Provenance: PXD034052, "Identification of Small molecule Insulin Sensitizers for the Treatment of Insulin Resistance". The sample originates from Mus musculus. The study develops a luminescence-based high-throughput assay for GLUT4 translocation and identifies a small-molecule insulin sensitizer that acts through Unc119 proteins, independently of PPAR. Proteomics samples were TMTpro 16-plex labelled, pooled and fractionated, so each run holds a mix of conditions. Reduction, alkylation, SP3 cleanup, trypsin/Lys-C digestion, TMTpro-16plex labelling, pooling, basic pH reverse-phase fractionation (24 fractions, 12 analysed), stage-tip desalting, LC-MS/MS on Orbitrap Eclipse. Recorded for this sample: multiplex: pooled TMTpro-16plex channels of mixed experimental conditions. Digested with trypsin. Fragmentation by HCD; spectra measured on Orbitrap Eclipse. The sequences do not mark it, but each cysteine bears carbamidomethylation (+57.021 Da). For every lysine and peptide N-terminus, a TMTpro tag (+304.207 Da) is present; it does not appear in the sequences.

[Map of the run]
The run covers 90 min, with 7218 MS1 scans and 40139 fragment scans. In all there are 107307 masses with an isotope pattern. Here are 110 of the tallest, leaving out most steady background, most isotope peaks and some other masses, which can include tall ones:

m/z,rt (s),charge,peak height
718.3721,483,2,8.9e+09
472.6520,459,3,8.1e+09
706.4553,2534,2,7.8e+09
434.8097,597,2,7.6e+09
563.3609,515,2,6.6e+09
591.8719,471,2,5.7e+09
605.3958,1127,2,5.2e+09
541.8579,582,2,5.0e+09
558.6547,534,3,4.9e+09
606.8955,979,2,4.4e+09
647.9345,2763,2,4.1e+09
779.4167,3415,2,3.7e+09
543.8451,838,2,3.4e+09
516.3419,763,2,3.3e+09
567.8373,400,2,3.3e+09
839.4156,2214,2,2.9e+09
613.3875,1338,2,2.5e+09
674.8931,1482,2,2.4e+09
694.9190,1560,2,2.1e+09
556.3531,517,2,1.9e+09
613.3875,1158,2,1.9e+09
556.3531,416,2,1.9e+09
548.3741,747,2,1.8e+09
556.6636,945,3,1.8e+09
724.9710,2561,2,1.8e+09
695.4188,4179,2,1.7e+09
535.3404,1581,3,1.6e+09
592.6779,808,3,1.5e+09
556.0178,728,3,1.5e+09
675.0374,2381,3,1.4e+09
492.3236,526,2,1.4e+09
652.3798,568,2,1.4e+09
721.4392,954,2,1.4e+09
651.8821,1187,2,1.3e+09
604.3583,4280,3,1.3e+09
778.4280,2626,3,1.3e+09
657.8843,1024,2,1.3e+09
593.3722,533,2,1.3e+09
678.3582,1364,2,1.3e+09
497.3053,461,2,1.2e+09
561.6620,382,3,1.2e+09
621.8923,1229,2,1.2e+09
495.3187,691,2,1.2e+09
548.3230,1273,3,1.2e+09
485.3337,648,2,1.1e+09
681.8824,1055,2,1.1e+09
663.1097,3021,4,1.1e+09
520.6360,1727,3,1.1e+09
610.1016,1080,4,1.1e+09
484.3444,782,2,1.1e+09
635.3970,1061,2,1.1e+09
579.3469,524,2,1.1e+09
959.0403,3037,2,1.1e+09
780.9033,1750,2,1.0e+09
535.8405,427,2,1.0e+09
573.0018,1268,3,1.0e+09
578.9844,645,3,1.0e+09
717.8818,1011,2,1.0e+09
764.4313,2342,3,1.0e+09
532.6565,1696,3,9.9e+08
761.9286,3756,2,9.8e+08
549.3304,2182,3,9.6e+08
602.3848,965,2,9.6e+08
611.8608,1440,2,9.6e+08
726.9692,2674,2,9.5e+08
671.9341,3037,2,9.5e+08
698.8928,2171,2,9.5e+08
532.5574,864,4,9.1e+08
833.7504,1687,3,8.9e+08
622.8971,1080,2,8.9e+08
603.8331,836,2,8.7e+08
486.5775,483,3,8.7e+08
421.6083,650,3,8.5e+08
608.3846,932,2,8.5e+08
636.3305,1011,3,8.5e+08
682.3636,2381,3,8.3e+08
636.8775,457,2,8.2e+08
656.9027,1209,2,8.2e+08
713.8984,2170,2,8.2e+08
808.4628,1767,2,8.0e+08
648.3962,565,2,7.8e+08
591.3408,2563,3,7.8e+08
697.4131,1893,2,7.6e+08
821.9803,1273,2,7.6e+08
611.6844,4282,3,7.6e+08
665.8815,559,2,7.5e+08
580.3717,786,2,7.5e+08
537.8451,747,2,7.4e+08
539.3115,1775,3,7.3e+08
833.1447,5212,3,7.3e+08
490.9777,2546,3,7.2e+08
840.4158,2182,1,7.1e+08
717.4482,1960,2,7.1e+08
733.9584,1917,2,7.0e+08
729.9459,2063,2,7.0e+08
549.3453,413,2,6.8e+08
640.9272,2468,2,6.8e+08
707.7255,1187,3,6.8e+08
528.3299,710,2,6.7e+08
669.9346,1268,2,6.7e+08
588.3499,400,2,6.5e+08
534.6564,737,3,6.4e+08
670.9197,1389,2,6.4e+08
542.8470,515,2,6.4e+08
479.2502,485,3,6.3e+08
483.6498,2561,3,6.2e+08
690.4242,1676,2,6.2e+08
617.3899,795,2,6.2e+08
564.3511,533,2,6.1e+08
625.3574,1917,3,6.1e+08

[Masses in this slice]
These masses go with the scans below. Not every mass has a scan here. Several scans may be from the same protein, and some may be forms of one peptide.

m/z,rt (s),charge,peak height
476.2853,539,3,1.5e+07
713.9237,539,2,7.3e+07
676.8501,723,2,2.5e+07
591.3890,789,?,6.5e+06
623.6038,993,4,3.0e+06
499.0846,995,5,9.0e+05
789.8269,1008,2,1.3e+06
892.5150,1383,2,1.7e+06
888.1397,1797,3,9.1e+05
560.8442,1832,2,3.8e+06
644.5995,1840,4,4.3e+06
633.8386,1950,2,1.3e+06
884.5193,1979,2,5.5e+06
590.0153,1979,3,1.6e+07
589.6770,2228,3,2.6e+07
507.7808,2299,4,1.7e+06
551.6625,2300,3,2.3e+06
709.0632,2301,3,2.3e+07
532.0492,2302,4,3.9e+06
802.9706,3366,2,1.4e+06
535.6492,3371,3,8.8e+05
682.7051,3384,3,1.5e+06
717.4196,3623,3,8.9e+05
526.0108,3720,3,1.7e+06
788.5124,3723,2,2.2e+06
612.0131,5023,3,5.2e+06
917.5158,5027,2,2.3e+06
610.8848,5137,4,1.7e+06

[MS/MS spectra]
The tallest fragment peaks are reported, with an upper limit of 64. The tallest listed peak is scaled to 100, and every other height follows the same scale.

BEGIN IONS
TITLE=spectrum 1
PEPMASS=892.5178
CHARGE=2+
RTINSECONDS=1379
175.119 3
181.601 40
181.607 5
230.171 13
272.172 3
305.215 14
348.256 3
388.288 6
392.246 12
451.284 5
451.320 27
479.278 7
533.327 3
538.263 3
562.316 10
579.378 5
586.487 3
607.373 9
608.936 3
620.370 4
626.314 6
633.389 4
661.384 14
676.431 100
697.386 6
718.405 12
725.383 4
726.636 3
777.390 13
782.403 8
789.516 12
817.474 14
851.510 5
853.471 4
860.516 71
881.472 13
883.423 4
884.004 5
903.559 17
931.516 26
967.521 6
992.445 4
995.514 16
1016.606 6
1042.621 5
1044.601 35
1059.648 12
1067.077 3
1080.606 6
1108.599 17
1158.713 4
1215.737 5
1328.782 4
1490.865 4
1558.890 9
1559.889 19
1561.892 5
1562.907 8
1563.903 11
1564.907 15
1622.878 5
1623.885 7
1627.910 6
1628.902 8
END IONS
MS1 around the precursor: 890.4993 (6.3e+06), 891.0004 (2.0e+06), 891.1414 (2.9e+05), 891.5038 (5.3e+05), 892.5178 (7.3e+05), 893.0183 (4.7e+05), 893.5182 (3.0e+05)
Suggested sequence: SSM(+15.99)VGVNLPQK
Assignment confidence: confident, 99%
Fragment matches:
m/z 305.215: intact tag
m/z 392.246: b1
m/z 451.284: a2
m/z 451.320: y1
m/z 479.278: b2
m/z 562.316: b3-CH4SO
m/z 579.378: y2
m/z 626.314: b3
m/z 661.384: b4-CH4SO
m/z 676.431: y3
m/z 697.386: a4
m/z 718.405: b5-CH4SO
m/z 725.383: b4
m/z 782.403: b5
m/z 789.516: y4
m/z 817.474: b6-CH4SO
m/z 860.516: precursor-CH4SO^2
m/z 881.472: b6
m/z 884.004: precursor-NH3^2
m/z 903.559: y5
m/z 931.516: b7-CH4SO
m/z 967.521: a7
m/z 995.514: b7
m/z 1042.621: y7-NH3
m/z 1044.601: b8-CH4SO
m/z 1059.648: y7
m/z 1080.606: a8
m/z 1108.599: b8
m/z 1158.713: y8
m/z 1328.782: y10-CH4SO

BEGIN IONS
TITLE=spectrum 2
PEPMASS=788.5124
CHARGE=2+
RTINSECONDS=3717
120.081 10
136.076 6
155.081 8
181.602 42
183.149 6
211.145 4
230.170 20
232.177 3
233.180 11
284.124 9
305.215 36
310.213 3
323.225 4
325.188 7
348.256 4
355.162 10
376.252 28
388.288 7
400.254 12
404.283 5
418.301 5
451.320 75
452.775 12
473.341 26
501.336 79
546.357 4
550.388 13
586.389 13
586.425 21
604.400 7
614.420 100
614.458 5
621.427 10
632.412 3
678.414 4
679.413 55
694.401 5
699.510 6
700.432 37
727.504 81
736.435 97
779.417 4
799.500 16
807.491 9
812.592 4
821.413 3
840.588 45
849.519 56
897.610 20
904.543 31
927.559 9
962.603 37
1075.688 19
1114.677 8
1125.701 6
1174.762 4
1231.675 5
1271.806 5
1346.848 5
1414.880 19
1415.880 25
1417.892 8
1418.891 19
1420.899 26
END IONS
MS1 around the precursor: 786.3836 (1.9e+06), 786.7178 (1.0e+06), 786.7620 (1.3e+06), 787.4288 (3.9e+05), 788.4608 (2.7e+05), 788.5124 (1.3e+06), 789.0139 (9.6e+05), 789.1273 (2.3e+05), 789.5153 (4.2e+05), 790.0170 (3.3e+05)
Suggested sequence: PVIILGPMK
Assignment confidence: confident, 99%
Fragment matches:
m/z 155.081: internal GP
m/z 305.215: intact tag
m/z 451.320: y1
m/z 473.341: a2
m/z 501.336: b2
m/z 586.425: a3
m/z 614.420: b3
m/z 679.413: y3
m/z 699.510: a4
m/z 727.504: b4
m/z 736.435: y4
m/z 812.592: a5
m/z 840.588: b5
m/z 849.519: y5
m/z 897.610: b6
m/z 962.603: y6
m/z 1075.688: y7
m/z 1125.701: b8
m/z 1174.762: y8

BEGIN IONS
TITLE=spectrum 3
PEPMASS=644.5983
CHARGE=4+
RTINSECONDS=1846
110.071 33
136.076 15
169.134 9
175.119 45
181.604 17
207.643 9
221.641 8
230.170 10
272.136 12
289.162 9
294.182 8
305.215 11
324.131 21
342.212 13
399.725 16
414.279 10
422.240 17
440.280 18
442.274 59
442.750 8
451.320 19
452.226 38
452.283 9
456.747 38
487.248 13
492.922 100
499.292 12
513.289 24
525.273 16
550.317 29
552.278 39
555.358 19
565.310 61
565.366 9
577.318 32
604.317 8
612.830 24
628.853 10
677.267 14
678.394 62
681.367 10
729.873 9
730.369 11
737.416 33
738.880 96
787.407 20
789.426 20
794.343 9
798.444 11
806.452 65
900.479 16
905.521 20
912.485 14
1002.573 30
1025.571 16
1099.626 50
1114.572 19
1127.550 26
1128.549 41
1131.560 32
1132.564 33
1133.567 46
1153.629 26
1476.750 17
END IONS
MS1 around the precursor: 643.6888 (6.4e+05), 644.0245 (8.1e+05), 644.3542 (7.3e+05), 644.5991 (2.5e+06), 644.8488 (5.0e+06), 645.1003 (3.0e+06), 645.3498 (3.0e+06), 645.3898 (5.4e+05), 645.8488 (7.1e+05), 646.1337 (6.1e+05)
Suggested sequence: HLQDNIQHADPPVQILYNR
Assignment confidence: confident, 99%
Fragment matches:
m/z 110.071: immonium H
m/z 136.076: immonium Y
m/z 175.119: y1
m/z 221.641: b1^2
m/z 272.136: y2-NH3
m/z 289.162: y2
m/z 294.182: internal PPV
m/z 305.215: intact tag
m/z 324.131: internal HAD
m/z 342.212: b3^2
m/z 399.725: b4^2
m/z 414.279: a1
m/z 422.240: internal PPVQ
m/z 442.274: b1
m/z 452.226: y3
m/z 456.747: b5^2
m/z 492.922: b10^3
m/z 513.289: b6^2
m/z 525.273: b11^3
m/z 550.317: y9^2
m/z 555.358: b2
m/z 565.310: y4
m/z 577.318: b7^2
m/z 678.394: y5
m/z 681.367: b9^2
m/z 729.873: b10-H2O^2
m/z 730.369: b10-NH3^2
m/z 738.880: b10^2
m/z 787.407: b11^2
m/z 789.426: y6-NH3
m/z 798.444: b4
m/z 806.452: y6
m/z 905.521: y7
m/z 912.485: b5
m/z 1002.573: y8
m/z 1025.571: b6
m/z 1099.626: y9
m/z 1153.629: b7
m/z 1476.750: b10

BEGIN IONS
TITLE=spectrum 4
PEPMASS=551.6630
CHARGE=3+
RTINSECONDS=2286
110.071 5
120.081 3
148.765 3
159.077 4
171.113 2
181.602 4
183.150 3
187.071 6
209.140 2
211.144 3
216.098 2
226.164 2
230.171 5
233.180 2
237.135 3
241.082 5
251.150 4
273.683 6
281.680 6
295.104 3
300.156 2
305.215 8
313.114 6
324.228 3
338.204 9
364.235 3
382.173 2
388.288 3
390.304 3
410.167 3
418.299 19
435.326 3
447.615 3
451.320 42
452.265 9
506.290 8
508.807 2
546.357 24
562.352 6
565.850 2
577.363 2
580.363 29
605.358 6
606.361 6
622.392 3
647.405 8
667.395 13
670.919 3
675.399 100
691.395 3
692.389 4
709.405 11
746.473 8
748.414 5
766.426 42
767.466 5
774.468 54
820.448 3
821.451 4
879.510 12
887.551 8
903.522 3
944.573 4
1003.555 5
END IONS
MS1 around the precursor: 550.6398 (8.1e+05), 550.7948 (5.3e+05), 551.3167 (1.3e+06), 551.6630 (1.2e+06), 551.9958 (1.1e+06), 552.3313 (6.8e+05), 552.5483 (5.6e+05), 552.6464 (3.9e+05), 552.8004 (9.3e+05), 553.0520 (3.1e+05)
Suggested sequence: LQEVLGEEK
Assignment confidence: confident, 99%
Fragment matches:
m/z 159.077: internal GE-CO
m/z 171.113: internal LG
m/z 187.071: internal GE
m/z 226.164: y1^2
m/z 281.680: y2-H2O^2
m/z 300.156: internal LGE
m/z 305.215: intact tag
m/z 390.304: a1
m/z 418.299: b1
m/z 451.320: y1
m/z 546.357: b2
m/z 562.352: y2-H2O
m/z 580.363: y2
m/z 647.405: a3
m/z 675.399: b3
m/z 691.395: y3-H2O
m/z 709.405: y3
m/z 746.473: a4
m/z 748.414: y4-H2O
m/z 766.426: y4
m/z 774.468: b4
m/z 879.510: y5
m/z 887.551: b5
m/z 944.573: b6

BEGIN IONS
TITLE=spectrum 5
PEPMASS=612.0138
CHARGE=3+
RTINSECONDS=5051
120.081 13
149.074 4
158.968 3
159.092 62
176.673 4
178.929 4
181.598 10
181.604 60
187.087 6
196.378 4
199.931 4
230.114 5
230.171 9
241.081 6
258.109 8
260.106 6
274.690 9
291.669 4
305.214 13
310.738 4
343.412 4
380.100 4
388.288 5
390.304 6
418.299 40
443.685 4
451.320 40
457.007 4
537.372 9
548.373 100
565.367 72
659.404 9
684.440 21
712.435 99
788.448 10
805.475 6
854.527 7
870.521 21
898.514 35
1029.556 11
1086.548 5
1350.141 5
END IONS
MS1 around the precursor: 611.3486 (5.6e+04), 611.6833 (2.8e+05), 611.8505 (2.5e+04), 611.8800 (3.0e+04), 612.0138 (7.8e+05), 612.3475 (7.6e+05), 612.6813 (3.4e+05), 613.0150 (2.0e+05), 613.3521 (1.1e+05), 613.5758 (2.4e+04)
Suggested sequence: LFFWMQEPK
Assignment confidence: confident, 99%
Fragment matches:
m/z 120.081: immonium F
m/z 159.092: immonium W
m/z 230.114: internal QE-CO
m/z 258.109: internal QE
m/z 260.106: internal MQ
m/z 274.690: y2^2
m/z 305.214: intact tag
m/z 390.304: a1
m/z 418.299: b1
m/z 451.320: y1
m/z 537.372: a2
m/z 548.373: y2
m/z 565.367: b2
m/z 659.404: y3-H2O
m/z 684.440: a3
m/z 712.435: b3
m/z 788.448: y4-NH3
m/z 805.475: y4
m/z 870.521: a4
m/z 898.514: b4
m/z 1029.556: b5

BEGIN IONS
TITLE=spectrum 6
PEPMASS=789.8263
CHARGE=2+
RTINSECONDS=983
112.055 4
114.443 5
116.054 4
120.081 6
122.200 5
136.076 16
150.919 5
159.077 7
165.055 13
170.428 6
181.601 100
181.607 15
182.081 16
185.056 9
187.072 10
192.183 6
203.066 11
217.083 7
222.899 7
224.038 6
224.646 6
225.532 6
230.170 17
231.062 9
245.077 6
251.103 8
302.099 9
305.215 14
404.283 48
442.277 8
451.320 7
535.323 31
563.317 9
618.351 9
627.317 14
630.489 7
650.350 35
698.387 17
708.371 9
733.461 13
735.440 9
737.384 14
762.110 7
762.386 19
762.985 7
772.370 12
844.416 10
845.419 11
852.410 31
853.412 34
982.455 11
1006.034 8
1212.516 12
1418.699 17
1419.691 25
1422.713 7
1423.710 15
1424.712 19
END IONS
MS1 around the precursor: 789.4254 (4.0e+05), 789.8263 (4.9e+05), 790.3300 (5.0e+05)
Suggested sequence: VMDSDEDDADY
Assignment confidence: confident, 99%
Fragment matches:
m/z 136.076: immonium Y
m/z 182.081: y1
m/z 302.099: internal DDA
m/z 305.215: intact tag
m/z 404.283: b1
m/z 535.323: b2
m/z 650.350: b3
m/z 737.384: b4
m/z 852.410: b5

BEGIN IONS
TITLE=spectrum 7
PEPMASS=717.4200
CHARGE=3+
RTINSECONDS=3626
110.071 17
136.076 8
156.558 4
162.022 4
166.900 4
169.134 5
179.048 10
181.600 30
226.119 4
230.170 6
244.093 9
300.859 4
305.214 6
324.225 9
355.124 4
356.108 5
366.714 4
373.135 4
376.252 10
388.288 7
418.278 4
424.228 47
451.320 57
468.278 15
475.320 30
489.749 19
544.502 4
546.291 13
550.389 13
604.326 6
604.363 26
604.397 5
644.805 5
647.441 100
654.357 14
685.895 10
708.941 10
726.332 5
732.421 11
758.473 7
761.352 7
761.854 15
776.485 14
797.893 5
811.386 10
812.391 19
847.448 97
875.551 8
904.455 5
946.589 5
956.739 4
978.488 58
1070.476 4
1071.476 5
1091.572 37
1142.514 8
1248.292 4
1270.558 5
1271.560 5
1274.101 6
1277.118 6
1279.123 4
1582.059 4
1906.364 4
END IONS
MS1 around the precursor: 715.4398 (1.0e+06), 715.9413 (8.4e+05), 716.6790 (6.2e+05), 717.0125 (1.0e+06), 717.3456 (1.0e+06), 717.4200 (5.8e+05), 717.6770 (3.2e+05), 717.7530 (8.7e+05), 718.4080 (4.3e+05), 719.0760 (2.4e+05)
Suggested sequence: AVEQDMLIAVEPVK
Assignment confidence: confident, 99%
Fragment matches:
m/z 244.093: internal QD
m/z 305.214: intact tag
m/z 324.225: y3^2
m/z 355.124: internal EQD-H2O
m/z 373.135: internal EQD
m/z 376.252: b1
m/z 451.320: y1
m/z 475.320: b2
m/z 550.389: y2
m/z 604.363: b3
m/z 647.441: y3
m/z 732.421: b4
m/z 758.473: y4-H2O
m/z 776.485: y4
m/z 847.448: b5
m/z 875.551: y5
m/z 946.589: y6
m/z 978.488: b6
m/z 1091.572: b7

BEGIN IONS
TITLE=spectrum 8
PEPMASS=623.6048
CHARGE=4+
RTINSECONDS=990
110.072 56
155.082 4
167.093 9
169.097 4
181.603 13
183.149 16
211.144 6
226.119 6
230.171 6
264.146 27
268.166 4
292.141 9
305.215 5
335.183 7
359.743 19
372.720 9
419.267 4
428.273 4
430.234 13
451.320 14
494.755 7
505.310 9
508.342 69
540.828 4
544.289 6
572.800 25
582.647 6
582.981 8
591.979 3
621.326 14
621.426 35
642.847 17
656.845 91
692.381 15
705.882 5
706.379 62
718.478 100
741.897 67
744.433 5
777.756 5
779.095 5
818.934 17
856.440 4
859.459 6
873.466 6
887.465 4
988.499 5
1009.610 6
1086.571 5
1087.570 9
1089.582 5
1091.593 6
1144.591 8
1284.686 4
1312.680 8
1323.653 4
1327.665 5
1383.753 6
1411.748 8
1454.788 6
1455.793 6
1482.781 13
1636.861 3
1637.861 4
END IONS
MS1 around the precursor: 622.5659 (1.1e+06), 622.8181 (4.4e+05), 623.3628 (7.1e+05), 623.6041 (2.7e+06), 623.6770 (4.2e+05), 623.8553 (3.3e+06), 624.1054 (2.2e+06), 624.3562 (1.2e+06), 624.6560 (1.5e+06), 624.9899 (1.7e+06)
Suggested sequence: ARPDDEVGPAVAPGHPLGK
Assignment confidence: confident, 99%
Fragment matches:
m/z 110.072: immonium H
m/z 155.082: internal GP
m/z 169.097: internal PA
m/z 183.149: internal PL-CO
m/z 211.144: internal PL
m/z 226.119: internal GPA
m/z 268.166: internal PAV
m/z 292.141: internal PGH
m/z 305.215: intact tag
m/z 359.743: y4^2
m/z 372.720: b4^2
m/z 428.273: y5^2
m/z 430.234: b5^2
m/z 451.320: y1
m/z 494.755: b6^2
m/z 505.310: y7^2
m/z 508.342: y2
m/z 540.828: y8^2
m/z 544.289: b7^2
m/z 572.800: b8^2
m/z 591.979: b15^3
m/z 621.326: b9^2
m/z 621.426: y3
m/z 656.845: b10^2
m/z 706.379: b11^2
m/z 718.478: y4
m/z 741.897: b12^2
m/z 744.433: b4
m/z 818.934: b14^2
m/z 859.459: b5
m/z 887.465: b15^2
m/z 988.499: b6
m/z 1009.610: y7
m/z 1087.570: b7
m/z 1144.591: b8
m/z 1284.686: a10
m/z 1312.680: b10
m/z 1383.753: a11
m/z 1411.748: b11
m/z 1454.788: a12
m/z 1455.793: a12 isotope
m/z 1482.781: b12
m/z 1636.861: b14
m/z 1637.861: b14 isotope

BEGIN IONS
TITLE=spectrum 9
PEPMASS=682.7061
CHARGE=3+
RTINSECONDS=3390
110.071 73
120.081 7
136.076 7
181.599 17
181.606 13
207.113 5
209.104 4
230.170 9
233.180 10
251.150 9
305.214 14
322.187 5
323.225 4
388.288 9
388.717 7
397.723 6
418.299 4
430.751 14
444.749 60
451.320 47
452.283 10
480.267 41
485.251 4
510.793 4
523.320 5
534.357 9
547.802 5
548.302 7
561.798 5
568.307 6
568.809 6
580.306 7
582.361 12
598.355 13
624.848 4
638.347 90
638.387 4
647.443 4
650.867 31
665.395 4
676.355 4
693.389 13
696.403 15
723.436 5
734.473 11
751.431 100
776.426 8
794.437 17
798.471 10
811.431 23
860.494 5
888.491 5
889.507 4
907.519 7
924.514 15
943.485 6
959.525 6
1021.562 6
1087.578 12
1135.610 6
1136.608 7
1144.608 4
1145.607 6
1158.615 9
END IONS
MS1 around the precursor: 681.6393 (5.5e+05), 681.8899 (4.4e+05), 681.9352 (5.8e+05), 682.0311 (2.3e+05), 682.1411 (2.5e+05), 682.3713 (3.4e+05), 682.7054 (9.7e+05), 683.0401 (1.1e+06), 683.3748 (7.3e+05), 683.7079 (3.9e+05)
Suggested sequence: FADLHAYLDNMK
Assignment confidence: confident, 99%
Fragment matches:
m/z 110.071: immonium H
m/z 120.081: immonium F
m/z 136.076: immonium Y
m/z 209.104: internal HA
m/z 251.150: internal LH
m/z 305.214: intact tag
m/z 322.187: internal LHA
m/z 444.749: b5^2
m/z 451.320: y1
m/z 452.283: b1
m/z 480.267: b6^2
m/z 485.251: internal LHAY
m/z 523.320: b2
m/z 561.798: b7^2
m/z 582.361: y2
m/z 638.347: b3
m/z 696.403: y3
m/z 723.436: a4
m/z 751.431: b4
m/z 811.431: y4
m/z 860.494: a5
m/z 888.491: b5
m/z 924.514: y5
m/z 959.525: b6
m/z 1087.578: y6
m/z 1158.615: y7

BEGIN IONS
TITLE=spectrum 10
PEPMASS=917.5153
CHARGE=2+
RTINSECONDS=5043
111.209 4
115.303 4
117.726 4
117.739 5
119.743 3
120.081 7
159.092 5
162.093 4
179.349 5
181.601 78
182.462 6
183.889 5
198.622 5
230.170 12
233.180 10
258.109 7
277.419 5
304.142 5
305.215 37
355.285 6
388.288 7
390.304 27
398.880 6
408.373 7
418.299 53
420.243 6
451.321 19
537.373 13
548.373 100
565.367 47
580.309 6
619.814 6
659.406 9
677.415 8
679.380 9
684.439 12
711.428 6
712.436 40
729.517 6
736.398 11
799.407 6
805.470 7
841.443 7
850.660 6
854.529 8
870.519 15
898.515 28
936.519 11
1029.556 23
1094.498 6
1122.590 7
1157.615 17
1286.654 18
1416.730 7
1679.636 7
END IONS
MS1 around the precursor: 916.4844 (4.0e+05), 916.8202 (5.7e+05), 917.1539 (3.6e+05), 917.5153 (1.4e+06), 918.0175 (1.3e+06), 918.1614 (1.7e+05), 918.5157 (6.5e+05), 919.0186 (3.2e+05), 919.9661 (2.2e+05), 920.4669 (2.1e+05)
The same neutral mass as scan 5, in a different charge state and at about the same time. Recurring here: scan 5's b1, b2, b3, b4, b5, y1, y2 and y4.
Suggested sequence: LFFWMQEPK
Assignment confidence: confident, 99%
Fragment matches:
m/z 120.081: immonium F
m/z 159.092: immonium W
m/z 258.109: internal QE
m/z 305.215: intact tag
m/z 390.304: a1
m/z 418.299: b1
m/z 451.321: y1
m/z 537.373: a2
m/z 548.373: y2
m/z 565.367: b2
m/z 659.406: y3-H2O
m/z 677.415: y3
m/z 684.439: a3
m/z 712.436: b3
m/z 805.470: y4
m/z 870.519: a4
m/z 898.515: b4
m/z 936.519: y5
m/z 1029.556: b5
m/z 1122.590: y6
m/z 1157.615: b6
m/z 1286.654: b7
m/z 1416.730: y8

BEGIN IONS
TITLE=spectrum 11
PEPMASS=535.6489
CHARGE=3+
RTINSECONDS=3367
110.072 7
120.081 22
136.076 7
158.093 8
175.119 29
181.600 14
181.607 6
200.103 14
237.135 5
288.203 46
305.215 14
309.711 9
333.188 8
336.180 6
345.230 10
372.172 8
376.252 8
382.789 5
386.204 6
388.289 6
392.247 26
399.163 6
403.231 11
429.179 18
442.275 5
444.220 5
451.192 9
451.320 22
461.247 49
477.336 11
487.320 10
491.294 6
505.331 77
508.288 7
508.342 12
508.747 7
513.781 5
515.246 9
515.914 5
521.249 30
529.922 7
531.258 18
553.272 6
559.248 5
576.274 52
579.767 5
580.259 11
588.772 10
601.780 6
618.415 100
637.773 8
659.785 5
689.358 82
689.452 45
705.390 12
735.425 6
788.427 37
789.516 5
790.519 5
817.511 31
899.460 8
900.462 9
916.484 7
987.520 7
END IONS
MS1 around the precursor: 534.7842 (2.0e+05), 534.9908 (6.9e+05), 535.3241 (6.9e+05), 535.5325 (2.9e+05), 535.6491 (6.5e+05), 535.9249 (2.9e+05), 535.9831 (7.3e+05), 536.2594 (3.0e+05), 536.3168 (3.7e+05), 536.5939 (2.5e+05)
Suggested sequence: SILAQVLDQSAR
Assignment confidence: confident, 99%
Fragment matches:
m/z 158.093: y1-NH3
m/z 175.119: y1
m/z 200.103: internal AQ
m/z 305.215: intact tag
m/z 333.188: y3
m/z 336.180: y6-H2O^2
m/z 386.204: y7-NH3^2
m/z 392.247: b1
m/z 444.220: y4-NH3
m/z 461.247: y4
m/z 477.336: a2
m/z 487.320: b2-H2O
m/z 505.331: b2
m/z 559.248: y5-NH3
m/z 576.274: y5
m/z 618.415: b3
m/z 689.358: y6
m/z 689.452: b4
m/z 788.427: y7
m/z 789.516: a5
m/z 790.519: a5 isotope
m/z 817.511: b5
m/z 899.460: y8-NH3
m/z 916.484: y8
m/z 987.520: y9

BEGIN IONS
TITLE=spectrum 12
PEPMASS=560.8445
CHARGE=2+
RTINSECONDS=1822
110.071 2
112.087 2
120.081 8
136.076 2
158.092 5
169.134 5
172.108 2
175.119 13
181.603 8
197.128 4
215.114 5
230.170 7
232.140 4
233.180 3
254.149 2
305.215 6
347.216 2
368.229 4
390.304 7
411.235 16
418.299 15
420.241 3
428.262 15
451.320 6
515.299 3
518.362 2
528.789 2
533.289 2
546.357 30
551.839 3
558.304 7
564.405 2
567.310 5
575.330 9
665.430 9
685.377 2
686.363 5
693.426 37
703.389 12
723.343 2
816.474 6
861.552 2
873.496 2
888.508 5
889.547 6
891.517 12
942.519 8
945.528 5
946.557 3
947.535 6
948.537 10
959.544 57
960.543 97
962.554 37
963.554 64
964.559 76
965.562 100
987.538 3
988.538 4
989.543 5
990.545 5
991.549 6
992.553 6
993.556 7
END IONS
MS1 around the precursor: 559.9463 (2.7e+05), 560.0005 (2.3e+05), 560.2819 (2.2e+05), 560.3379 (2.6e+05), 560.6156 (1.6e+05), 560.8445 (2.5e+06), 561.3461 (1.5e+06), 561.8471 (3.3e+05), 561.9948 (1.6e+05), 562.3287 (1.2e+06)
Suggested sequence: LQFPVGR
Assignment confidence: confident, 99%
Fragment matches:
m/z 112.087: immonium R-NH3
m/z 120.081: immonium F
m/z 158.092: y1-NH3
m/z 175.119: y1
m/z 215.114: y2-NH3
m/z 232.140: y2
m/z 254.149: internal PVG
m/z 305.215: intact tag
m/z 390.304: a1
m/z 411.235: y4-NH3
m/z 418.299: b1
m/z 428.262: y4
m/z 518.362: a2
m/z 546.357: b2
m/z 551.839: precursor-H2O^2
m/z 558.304: y5-NH3
m/z 575.330: y5
m/z 665.430: a3
m/z 686.363: y6-NH3
m/z 693.426: b3
m/z 703.389: y6
m/z 861.552: a5
m/z 889.547: b5

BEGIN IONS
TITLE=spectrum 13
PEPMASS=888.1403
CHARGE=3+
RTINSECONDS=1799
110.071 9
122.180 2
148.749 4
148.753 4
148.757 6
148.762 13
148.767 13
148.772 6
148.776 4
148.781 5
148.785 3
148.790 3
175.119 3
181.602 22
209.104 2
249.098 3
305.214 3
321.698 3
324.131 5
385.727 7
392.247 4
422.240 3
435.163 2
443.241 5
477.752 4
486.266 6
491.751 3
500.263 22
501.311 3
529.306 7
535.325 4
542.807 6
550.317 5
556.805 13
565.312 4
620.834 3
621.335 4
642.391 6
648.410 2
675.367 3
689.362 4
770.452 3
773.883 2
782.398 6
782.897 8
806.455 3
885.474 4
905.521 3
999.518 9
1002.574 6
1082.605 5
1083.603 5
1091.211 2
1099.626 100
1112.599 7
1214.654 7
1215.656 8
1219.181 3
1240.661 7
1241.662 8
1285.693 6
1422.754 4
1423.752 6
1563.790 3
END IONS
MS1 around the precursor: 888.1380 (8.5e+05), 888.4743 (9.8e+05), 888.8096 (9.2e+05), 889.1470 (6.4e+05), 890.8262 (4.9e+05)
Against scan 3, this peptide measures about 87.03 Da heavier. Recurring here: that scan's y1, y4, y6, y7, y8, y9 and y9^2. Moved by the same mass, divided by the ion's charge: that scan's b1 to 529.306 (b2 here), b2 to 642.391 (b3 here), b3^2 to 385.727 (b4^2 here), b4 to 885.474 (b5 here), b4^2 to 443.241 (b5^2 here).
Suggested sequence: SHLQDNIQHADPPVQILYNR
Assignment confidence: confident, 99%
Fragment matches:
m/z 110.071: immonium H
m/z 175.119: y1
m/z 209.104: internal HA
m/z 305.214: intact tag
m/z 321.698: b3^2
m/z 324.131: internal HAD
m/z 385.727: b4^2
m/z 392.247: b1
m/z 422.240: internal PPVQ
m/z 443.241: b5^2
m/z 491.751: b6-NH3^2
m/z 500.263: b6^2
m/z 501.311: a2
m/z 529.306: b2
m/z 535.325: internal PPVQI
m/z 550.317: y9^2
m/z 556.805: b7^2
m/z 565.312: y4
m/z 620.834: b8^2
m/z 621.335: b8^2 isotope
m/z 642.391: b3
m/z 648.410: internal PPVQIL
m/z 689.362: b9^2
m/z 770.452: b4
m/z 773.883: b11-NH3^2
m/z 782.398: b11^2
m/z 782.897: b11^2 isotope
m/z 806.455: y6
m/z 885.474: b5
m/z 905.521: y7
m/z 999.518: b6
m/z 1002.574: y8
m/z 1082.605: y9-NH3
m/z 1083.603: y9-NH3 isotope
m/z 1099.626: y9
m/z 1112.599: b7
m/z 1214.654: y10
m/z 1215.656: y10 isotope
m/z 1240.661: b8
m/z 1241.662: b8 isotope
m/z 1285.693: y11
m/z 1422.754: y12
m/z 1423.752: y12 isotope
m/z 1563.790: b11

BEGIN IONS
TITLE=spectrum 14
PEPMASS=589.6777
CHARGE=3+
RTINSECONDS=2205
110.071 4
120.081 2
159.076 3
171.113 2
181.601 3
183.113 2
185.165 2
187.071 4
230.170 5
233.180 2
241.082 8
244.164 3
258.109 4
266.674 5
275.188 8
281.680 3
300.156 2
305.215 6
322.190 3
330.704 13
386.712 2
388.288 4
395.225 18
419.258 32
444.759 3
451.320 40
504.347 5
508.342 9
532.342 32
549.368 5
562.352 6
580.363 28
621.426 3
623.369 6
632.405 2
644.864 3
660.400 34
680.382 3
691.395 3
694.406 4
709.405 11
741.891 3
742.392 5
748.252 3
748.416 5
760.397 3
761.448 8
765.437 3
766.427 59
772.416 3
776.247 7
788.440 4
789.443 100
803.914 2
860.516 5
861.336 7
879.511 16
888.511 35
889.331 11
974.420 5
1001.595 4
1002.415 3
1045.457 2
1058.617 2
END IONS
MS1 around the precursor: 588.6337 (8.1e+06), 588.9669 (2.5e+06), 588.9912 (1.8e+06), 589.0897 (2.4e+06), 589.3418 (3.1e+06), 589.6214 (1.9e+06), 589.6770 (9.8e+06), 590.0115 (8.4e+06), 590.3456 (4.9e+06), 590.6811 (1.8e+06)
Against scan 4, the neutral mass is about 114.04 Da heavier. The peaks in common include that scan's y1, y2, y3, y4 and y5. Moved by the same mass: scan 4's b1 to 532.342 (b2 here), b2 to 660.400 (b3 here), b3 to 789.443 (b4 here), b4 to 888.511 (b5 here), b5 to 1001.595 (b6 here).
Suggested sequence: NLQEVLGEEK
Assignment confidence: confident, 99%
Fragment matches:
m/z 159.076: internal GE-CO
m/z 171.113: internal LG
m/z 187.071: internal GE
m/z 258.109: internal QE
m/z 281.680: y2-H2O^2
m/z 300.156: internal LGE
m/z 305.215: intact tag
m/z 419.258: b1
m/z 451.320: y1
m/z 504.347: a2
m/z 532.342: b2
m/z 562.352: y2-H2O
m/z 580.363: y2
m/z 632.405: a3
m/z 660.400: b3
m/z 691.395: y3-H2O
m/z 709.405: y3
m/z 748.416: y4-H2O
m/z 761.448: a4
m/z 766.427: y4
m/z 772.416: b4-NH3
m/z 789.443: b4
m/z 860.516: a5
m/z 879.511: y5
m/z 888.511: b5
m/z 1001.595: b6
m/z 1058.617: b7

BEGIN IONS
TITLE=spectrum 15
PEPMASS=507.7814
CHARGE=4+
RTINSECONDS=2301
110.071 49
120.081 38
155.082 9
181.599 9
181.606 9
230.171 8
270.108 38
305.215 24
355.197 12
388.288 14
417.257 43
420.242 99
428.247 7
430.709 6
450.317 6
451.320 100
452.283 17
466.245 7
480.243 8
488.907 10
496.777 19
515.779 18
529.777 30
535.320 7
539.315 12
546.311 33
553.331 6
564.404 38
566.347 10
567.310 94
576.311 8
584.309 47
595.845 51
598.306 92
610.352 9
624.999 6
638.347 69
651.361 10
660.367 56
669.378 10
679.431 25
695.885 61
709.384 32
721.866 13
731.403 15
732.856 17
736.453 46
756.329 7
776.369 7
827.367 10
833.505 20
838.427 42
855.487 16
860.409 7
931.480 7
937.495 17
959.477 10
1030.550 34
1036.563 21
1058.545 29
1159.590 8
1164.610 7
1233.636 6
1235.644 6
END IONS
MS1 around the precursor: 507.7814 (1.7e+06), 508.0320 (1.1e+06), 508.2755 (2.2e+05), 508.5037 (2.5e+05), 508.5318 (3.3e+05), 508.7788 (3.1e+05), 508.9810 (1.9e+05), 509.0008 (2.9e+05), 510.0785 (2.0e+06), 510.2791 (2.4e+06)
Suggested sequence: unknown

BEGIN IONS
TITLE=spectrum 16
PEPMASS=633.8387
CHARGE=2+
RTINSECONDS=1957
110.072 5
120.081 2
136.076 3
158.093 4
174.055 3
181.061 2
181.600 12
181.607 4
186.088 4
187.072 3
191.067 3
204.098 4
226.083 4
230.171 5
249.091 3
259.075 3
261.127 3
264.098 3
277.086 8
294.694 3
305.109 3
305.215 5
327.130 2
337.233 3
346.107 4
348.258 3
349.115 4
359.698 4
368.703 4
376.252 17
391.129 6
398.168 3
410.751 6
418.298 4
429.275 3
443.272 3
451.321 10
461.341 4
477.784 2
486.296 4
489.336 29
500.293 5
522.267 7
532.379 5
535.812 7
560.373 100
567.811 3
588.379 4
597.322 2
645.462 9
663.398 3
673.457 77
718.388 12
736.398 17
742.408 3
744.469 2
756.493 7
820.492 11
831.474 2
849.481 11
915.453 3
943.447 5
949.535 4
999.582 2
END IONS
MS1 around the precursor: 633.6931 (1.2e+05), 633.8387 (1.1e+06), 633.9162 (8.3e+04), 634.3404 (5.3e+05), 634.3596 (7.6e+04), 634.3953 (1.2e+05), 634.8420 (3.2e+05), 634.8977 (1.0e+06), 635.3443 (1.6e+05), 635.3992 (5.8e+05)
Suggested sequence: GCITIIGGGD
Assignment confidence: likely, 80%
Fragment matches:
m/z 191.067: y2
m/z 305.109: y4
m/z 305.215: intact tag
m/z 522.267: b2
m/z 718.388: b4-H2O
m/z 736.398: b4
m/z 831.474: b5-H2O
m/z 849.481: b5

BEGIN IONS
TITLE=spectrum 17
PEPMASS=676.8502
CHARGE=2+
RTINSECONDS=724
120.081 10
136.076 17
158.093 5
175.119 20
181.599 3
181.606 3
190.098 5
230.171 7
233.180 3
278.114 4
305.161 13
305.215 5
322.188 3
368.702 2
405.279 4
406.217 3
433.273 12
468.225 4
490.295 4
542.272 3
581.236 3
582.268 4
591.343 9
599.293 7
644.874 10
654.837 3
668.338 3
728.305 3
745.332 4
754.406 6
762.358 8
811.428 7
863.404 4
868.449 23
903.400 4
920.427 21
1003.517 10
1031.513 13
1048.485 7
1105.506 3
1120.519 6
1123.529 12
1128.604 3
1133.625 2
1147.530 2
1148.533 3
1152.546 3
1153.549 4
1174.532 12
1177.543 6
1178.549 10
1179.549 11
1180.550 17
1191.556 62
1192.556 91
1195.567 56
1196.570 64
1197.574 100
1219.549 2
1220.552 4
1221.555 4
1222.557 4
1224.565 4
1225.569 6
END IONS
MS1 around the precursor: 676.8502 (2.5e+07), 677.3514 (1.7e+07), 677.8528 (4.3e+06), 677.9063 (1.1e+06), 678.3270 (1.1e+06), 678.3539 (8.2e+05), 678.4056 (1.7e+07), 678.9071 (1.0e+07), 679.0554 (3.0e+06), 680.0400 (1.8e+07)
Suggested sequence: QGTYGGYFR
Assignment confidence: confident, 99%
Fragment matches:
m/z 120.081: immonium F
m/z 136.076: immonium Y
m/z 158.093: y1-NH3
m/z 175.119: y1
m/z 278.114: internal YGG
m/z 305.161: y2-NH3
m/z 305.215: intact tag
m/z 322.188: y2
m/z 405.279: a1
m/z 433.273: b1
m/z 468.225: y3-NH3
m/z 490.295: b2
m/z 542.272: y4
m/z 582.268: y5-NH3
m/z 591.343: b3
m/z 599.293: y5
m/z 668.338: precursor-NH3^2
m/z 745.332: y6-NH3
m/z 754.406: b4
m/z 762.358: y6
m/z 811.428: b5
m/z 863.404: y7
m/z 868.449: b6
m/z 903.400: y8-NH3
m/z 920.427: y8
m/z 1003.517: a7
m/z 1031.513: b7

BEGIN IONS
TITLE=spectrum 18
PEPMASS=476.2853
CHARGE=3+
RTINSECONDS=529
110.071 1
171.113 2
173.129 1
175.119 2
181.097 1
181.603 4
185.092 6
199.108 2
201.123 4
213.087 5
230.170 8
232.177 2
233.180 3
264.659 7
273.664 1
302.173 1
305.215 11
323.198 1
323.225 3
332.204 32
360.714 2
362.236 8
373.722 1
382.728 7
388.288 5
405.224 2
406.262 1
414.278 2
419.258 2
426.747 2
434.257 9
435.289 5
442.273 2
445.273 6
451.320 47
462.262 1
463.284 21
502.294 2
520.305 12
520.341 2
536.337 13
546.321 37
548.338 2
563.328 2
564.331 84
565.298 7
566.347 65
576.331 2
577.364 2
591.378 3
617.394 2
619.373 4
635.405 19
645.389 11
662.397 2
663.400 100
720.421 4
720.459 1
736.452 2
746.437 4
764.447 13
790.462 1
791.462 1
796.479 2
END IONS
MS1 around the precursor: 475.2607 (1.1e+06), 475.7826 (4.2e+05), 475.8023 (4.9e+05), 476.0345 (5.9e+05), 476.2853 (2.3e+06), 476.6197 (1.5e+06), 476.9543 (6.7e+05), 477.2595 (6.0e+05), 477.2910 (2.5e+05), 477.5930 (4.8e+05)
Suggested sequence: GTTVTPDK
Assignment confidence: confident, 99%
Fragment matches:
m/z 171.113: internal TP-CO
m/z 173.129: internal TV-CO
m/z 181.097: internal TP-H2O
m/z 185.092: internal PD-CO
m/z 199.108: internal TP
m/z 201.123: internal TV
m/z 213.087: internal PD
m/z 302.173: internal TTV
m/z 305.215: intact tag
m/z 323.198: y3-H2O^2
m/z 332.204: y3^2
m/z 362.236: b1
m/z 373.722: y4-H2O^2
m/z 382.728: y4^2
m/z 435.289: a2
m/z 445.273: b2-H2O
m/z 451.320: y1
m/z 463.284: b2
m/z 536.337: a3
m/z 546.321: b3-H2O
m/z 548.338: y2-H2O
m/z 564.331: b3
m/z 566.347: y2
m/z 635.405: a4
m/z 645.389: b4-H2O
m/z 663.400: b4
m/z 736.452: a5
m/z 746.437: b5-H2O
m/z 764.447: b5

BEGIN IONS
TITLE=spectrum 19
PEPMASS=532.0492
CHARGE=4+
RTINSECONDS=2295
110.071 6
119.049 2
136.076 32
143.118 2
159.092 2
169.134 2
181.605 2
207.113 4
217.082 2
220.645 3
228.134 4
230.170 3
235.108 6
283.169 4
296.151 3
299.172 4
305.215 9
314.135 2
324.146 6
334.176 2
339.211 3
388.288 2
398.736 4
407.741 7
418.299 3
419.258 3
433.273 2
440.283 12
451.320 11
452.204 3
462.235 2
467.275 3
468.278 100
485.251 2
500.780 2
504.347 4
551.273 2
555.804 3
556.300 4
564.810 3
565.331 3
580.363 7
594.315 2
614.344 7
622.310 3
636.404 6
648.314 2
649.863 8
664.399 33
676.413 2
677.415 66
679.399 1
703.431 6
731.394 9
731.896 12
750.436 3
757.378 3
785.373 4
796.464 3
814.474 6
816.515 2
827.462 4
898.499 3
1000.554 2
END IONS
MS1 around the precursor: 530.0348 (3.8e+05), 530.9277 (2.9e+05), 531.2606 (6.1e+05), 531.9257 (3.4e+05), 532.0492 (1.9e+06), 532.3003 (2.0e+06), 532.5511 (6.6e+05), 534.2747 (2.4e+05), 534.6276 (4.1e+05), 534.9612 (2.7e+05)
Suggested sequence: YPVYAVQWHPEK
Assignment confidence: confident, 99%
Fragment matches:
m/z 110.071: immonium H
m/z 136.076: immonium Y
m/z 159.092: immonium W
m/z 207.113: internal YA-CO
m/z 228.134: internal VQ
m/z 235.108: internal YA
m/z 296.151: internal WH-CO
m/z 299.172: internal AVQ
m/z 305.215: intact tag
m/z 324.146: internal WH
m/z 334.176: internal VYA
m/z 339.211: y3^2
m/z 398.736: y4-H2O^2
m/z 407.741: y4^2
m/z 440.283: a1
m/z 451.320: y1
m/z 452.204: internal QWH
m/z 462.235: internal YAVQ
m/z 468.278: b1
m/z 485.251: internal AVQW
m/z 500.780: y5^2
m/z 551.273: internal VQWH
m/z 555.804: y6-H2O^2
m/z 556.300: y6-NH3^2
m/z 564.810: y6^2
m/z 565.331: b2
m/z 580.363: y2
m/z 614.344: y7^2
m/z 636.404: a3
m/z 649.863: y8^2
m/z 664.399: b3
m/z 677.415: y3
m/z 731.394: y9^2
m/z 731.896: y9^2 isotope
m/z 796.464: y4-H2O
m/z 814.474: y4
m/z 827.462: b4
m/z 898.499: b5
m/z 1000.554: y5

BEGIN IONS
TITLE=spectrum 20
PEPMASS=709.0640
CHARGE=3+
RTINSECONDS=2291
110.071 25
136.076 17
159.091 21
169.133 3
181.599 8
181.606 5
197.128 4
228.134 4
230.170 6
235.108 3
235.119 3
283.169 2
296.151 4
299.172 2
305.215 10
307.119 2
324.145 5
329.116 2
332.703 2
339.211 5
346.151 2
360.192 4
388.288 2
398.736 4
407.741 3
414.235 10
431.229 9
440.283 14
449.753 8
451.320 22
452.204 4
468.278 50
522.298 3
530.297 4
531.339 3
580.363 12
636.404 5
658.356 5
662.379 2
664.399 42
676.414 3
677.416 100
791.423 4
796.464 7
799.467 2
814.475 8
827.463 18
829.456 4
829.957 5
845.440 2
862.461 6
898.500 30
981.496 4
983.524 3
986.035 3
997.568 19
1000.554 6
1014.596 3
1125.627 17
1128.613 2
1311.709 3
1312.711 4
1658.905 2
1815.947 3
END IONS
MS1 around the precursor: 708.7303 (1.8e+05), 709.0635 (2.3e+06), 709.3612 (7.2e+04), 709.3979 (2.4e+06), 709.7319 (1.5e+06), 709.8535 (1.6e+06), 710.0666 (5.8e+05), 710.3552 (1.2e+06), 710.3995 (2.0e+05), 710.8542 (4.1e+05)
Same neutral mass as scan 19, at another charge and at about the same time. The peaks in common include that scan's b5, y1, y2, y3, y3^2, y4, y4^2 and y5.
Suggested sequence: YPVYAVQWHPEK
Assignment confidence: confident, 99%
Fragment matches:
m/z 110.071: immonium H
m/z 136.076: immonium Y
m/z 159.091: immonium W
m/z 169.133: internal PV-CO
m/z 197.128: internal PV
m/z 228.134: internal VQ
m/z 235.108: internal YA
m/z 235.119: internal HP
m/z 296.151: internal WH-CO
m/z 299.172: internal AVQ
m/z 305.215: intact tag
m/z 324.145: internal WH
m/z 339.211: y3^2
m/z 360.192: internal PVY
m/z 398.736: y4-H2O^2
m/z 407.741: y4^2
m/z 431.229: internal PVYA
m/z 440.283: a1
m/z 451.320: y1
m/z 452.204: internal QWH
m/z 468.278: b1
m/z 530.297: internal PVYAV
m/z 580.363: y2
m/z 636.404: a3
m/z 658.356: internal PVYAVQ
m/z 664.399: b3
m/z 677.416: y3
m/z 796.464: y4-H2O
m/z 799.467: a4
m/z 814.475: y4
m/z 827.463: b4
m/z 829.456: y11^2
m/z 829.957: y11^2 isotope
m/z 898.500: b5
m/z 983.524: y5-NH3
m/z 997.568: b6
m/z 1000.554: y5
m/z 1125.627: b7
m/z 1128.613: y6
m/z 1311.709: b8

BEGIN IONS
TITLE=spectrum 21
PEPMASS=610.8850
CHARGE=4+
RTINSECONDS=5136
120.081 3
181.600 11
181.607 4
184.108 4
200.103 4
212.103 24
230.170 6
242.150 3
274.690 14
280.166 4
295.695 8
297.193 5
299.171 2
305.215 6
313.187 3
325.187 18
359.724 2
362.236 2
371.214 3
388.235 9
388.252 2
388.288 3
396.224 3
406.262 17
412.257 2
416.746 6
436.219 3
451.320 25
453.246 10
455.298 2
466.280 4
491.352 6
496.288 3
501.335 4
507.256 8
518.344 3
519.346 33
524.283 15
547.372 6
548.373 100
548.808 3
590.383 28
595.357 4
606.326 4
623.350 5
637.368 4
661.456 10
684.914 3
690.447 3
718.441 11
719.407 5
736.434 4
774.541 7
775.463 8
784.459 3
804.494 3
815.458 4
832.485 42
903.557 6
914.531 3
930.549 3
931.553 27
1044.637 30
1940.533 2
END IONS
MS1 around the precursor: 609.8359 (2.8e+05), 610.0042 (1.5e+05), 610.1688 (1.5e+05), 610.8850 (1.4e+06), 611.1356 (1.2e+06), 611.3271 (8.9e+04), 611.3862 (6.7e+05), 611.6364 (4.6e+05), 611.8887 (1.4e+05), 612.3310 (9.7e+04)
Suggested sequence: TIAQGGVLPNIQAVLLPK
Assignment confidence: confident, 99%
Fragment matches:
m/z 184.108: internal PN-CO
m/z 200.103: internal AQ
m/z 212.103: internal PN
m/z 242.150: internal IQ
m/z 274.690: y2^2
m/z 299.171: internal QAV
m/z 305.215: intact tag
m/z 313.187: internal IAQ
m/z 325.187: internal LPN
m/z 406.262: b1
m/z 412.257: internal IQAV
m/z 451.320: y1
m/z 453.246: internal PNIQ
m/z 491.352: a2
m/z 501.335: b2-H2O
m/z 519.346: b2
m/z 524.283: internal PNIQA
m/z 548.373: y2
m/z 590.383: b3
m/z 623.350: internal PNIQAV
m/z 661.456: y3
m/z 690.447: a4
m/z 718.441: b4
m/z 774.541: y4
m/z 775.463: b5
m/z 804.494: a6
m/z 815.458: b6-NH3
m/z 832.485: b6
m/z 903.557: a7
m/z 914.531: b7-NH3
m/z 931.553: b7
m/z 1044.637: b8

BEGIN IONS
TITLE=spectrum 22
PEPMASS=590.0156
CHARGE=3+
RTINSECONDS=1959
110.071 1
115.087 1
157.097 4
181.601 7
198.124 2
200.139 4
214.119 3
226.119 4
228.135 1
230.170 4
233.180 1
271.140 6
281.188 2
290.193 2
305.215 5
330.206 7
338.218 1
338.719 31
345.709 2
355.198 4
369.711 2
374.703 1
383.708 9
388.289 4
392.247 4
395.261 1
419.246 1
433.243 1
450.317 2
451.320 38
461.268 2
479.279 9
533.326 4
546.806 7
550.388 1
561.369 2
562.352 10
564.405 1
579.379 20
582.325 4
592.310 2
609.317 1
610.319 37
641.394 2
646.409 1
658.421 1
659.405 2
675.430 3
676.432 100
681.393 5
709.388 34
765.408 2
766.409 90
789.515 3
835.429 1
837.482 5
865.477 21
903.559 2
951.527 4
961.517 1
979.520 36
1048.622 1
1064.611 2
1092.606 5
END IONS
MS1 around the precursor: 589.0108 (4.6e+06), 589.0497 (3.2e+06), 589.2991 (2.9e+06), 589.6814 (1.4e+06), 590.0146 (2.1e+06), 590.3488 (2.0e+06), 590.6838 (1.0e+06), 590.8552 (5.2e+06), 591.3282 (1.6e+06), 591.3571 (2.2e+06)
Against scan 1, the neutral mass is about 16.00 Da lighter. The peaks in common include that scan's b1, b2, y1, y2, y3, y4 and y5. Moved by the same mass: that scan's b3 to 610.319, b4 to 709.388, b5 to 766.409, b6 to 865.477, b7 to 979.520.
Suggested sequence: SSMVGVNLPQK
Assignment confidence: confident, 99%
Fragment matches:
m/z 157.097: internal VG
m/z 198.124: internal PQ-CO
m/z 200.139: internal NL-CO
m/z 214.119: internal VN
m/z 226.119: internal PQ
m/z 228.135: internal NL
m/z 271.140: internal GVN
m/z 290.193: y2^2
m/z 305.215: intact tag
m/z 330.206: y3-NH3^2
m/z 338.719: y3^2
m/z 392.247: b1
m/z 395.261: y4^2
m/z 451.320: y1
m/z 461.268: b2-H2O
m/z 479.279: b2
m/z 561.369: y2-H2O
m/z 562.352: y2-NH3
m/z 579.379: y2
m/z 582.325: a3
m/z 592.310: b3-H2O
m/z 610.319: b3
m/z 658.421: y3-H2O
m/z 659.405: y3-NH3
m/z 676.432: y3
m/z 681.393: a4
m/z 709.388: b4
m/z 766.409: b5
m/z 789.515: y4
m/z 837.482: a6
m/z 865.477: b6
m/z 903.559: y5
m/z 951.527: a7
m/z 961.517: b7-H2O
m/z 979.520: b7
m/z 1064.611: a8
m/z 1092.606: b8

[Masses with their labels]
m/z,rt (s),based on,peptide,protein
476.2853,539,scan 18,GTTVTPDK,Adrm1
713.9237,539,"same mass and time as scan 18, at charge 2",GTTVTPDK,Adrm1
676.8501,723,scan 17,QGTYGGYFR,Eif3c
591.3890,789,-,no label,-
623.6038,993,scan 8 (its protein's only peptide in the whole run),ARPDDEVGPAVAPGHPLGK,Flvcr1 (rests on one peptide)
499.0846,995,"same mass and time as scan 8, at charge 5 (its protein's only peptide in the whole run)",ARPDDEVGPAVAPGHPLGK,Flvcr1 (rests on one peptide)
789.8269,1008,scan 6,VMDSDEDDADY,Pdcd5
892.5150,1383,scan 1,SSM(+15.99)VGVNLPQK,Pgk1
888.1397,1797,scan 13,SHLQDNIQHADPPVQILYNR,Eif3c
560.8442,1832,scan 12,LQFPVGR,H2ax (or a close relative)
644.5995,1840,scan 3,HLQDNIQHADPPVQILYNR,Eif3c
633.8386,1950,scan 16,GCITIIGGGD (uncertain),"Pgk1, if the peptide is right"
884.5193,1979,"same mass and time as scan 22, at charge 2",SSMVGVNLPQK,Pgk1
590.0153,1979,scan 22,SSMVGVNLPQK,Pgk1
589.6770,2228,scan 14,NLQEVLGEEK,Yars1
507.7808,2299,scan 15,no label,-
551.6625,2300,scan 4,LQEVLGEEK,Yars1
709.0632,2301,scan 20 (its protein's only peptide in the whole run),YPVYAVQWHPEK,Ggh (rests on one peptide)
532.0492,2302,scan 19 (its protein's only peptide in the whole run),YPVYAVQWHPEK,Ggh (rests on one peptide)
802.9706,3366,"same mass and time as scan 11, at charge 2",SILAQVLDQSAR,Pdcd5
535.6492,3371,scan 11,SILAQVLDQSAR,Pdcd5
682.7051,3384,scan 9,FADLHAYLDNMK,Yars1
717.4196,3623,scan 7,AVEQDMLIAVEPVK,Galk2
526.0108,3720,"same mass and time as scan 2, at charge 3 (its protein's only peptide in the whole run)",PVIILGPMK,Dlg3 (or a close relative) (rests on one peptide)
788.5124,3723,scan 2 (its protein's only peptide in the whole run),PVIILGPMK,Dlg3 (or a close relative) (rests on one peptide)
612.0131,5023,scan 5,LFFWMQEPK,Adrm1
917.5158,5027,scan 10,LFFWMQEPK,Adrm1
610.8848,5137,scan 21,TIAQGGVLPNIQAVLLPK,H2ax (or a close relative)

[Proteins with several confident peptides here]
- Scans 3, 13 and 17: 3 peptides of Eukaryotic translation initiation factor 3 subunit C (Eif3c, Q8R1B4). These scans cover residues 590-609 and 876-884 of its 911 residues.
- Scans 4, 9 and 14: 3 peptides of Tyrosine--tRNA ligase, cytoplasmic (Yars1, Q91WQ3). These scans cover residues 17-26 and 73-84 of its 528 residues.
- Scans 5, 10 and 18: 2 peptides of Proteasomal ubiquitin receptor ADRM1 (Adrm1, Q9JKV1). These scans cover residues 35-42 and 105-113 of its 407 residues.
- Scans 6 and 11: 2 peptides of Programmed cell death protein 5 (Pdcd5, P56812). These scans cover residues 42-53 and 116-126 of its 126 residues.
- Scans 12 and 21: 2 peptides of Histone H2AX (H2ax, P27661). These scans cover residues 24-30 and 102-119 of its 143 residues. Each could also come from a close relative.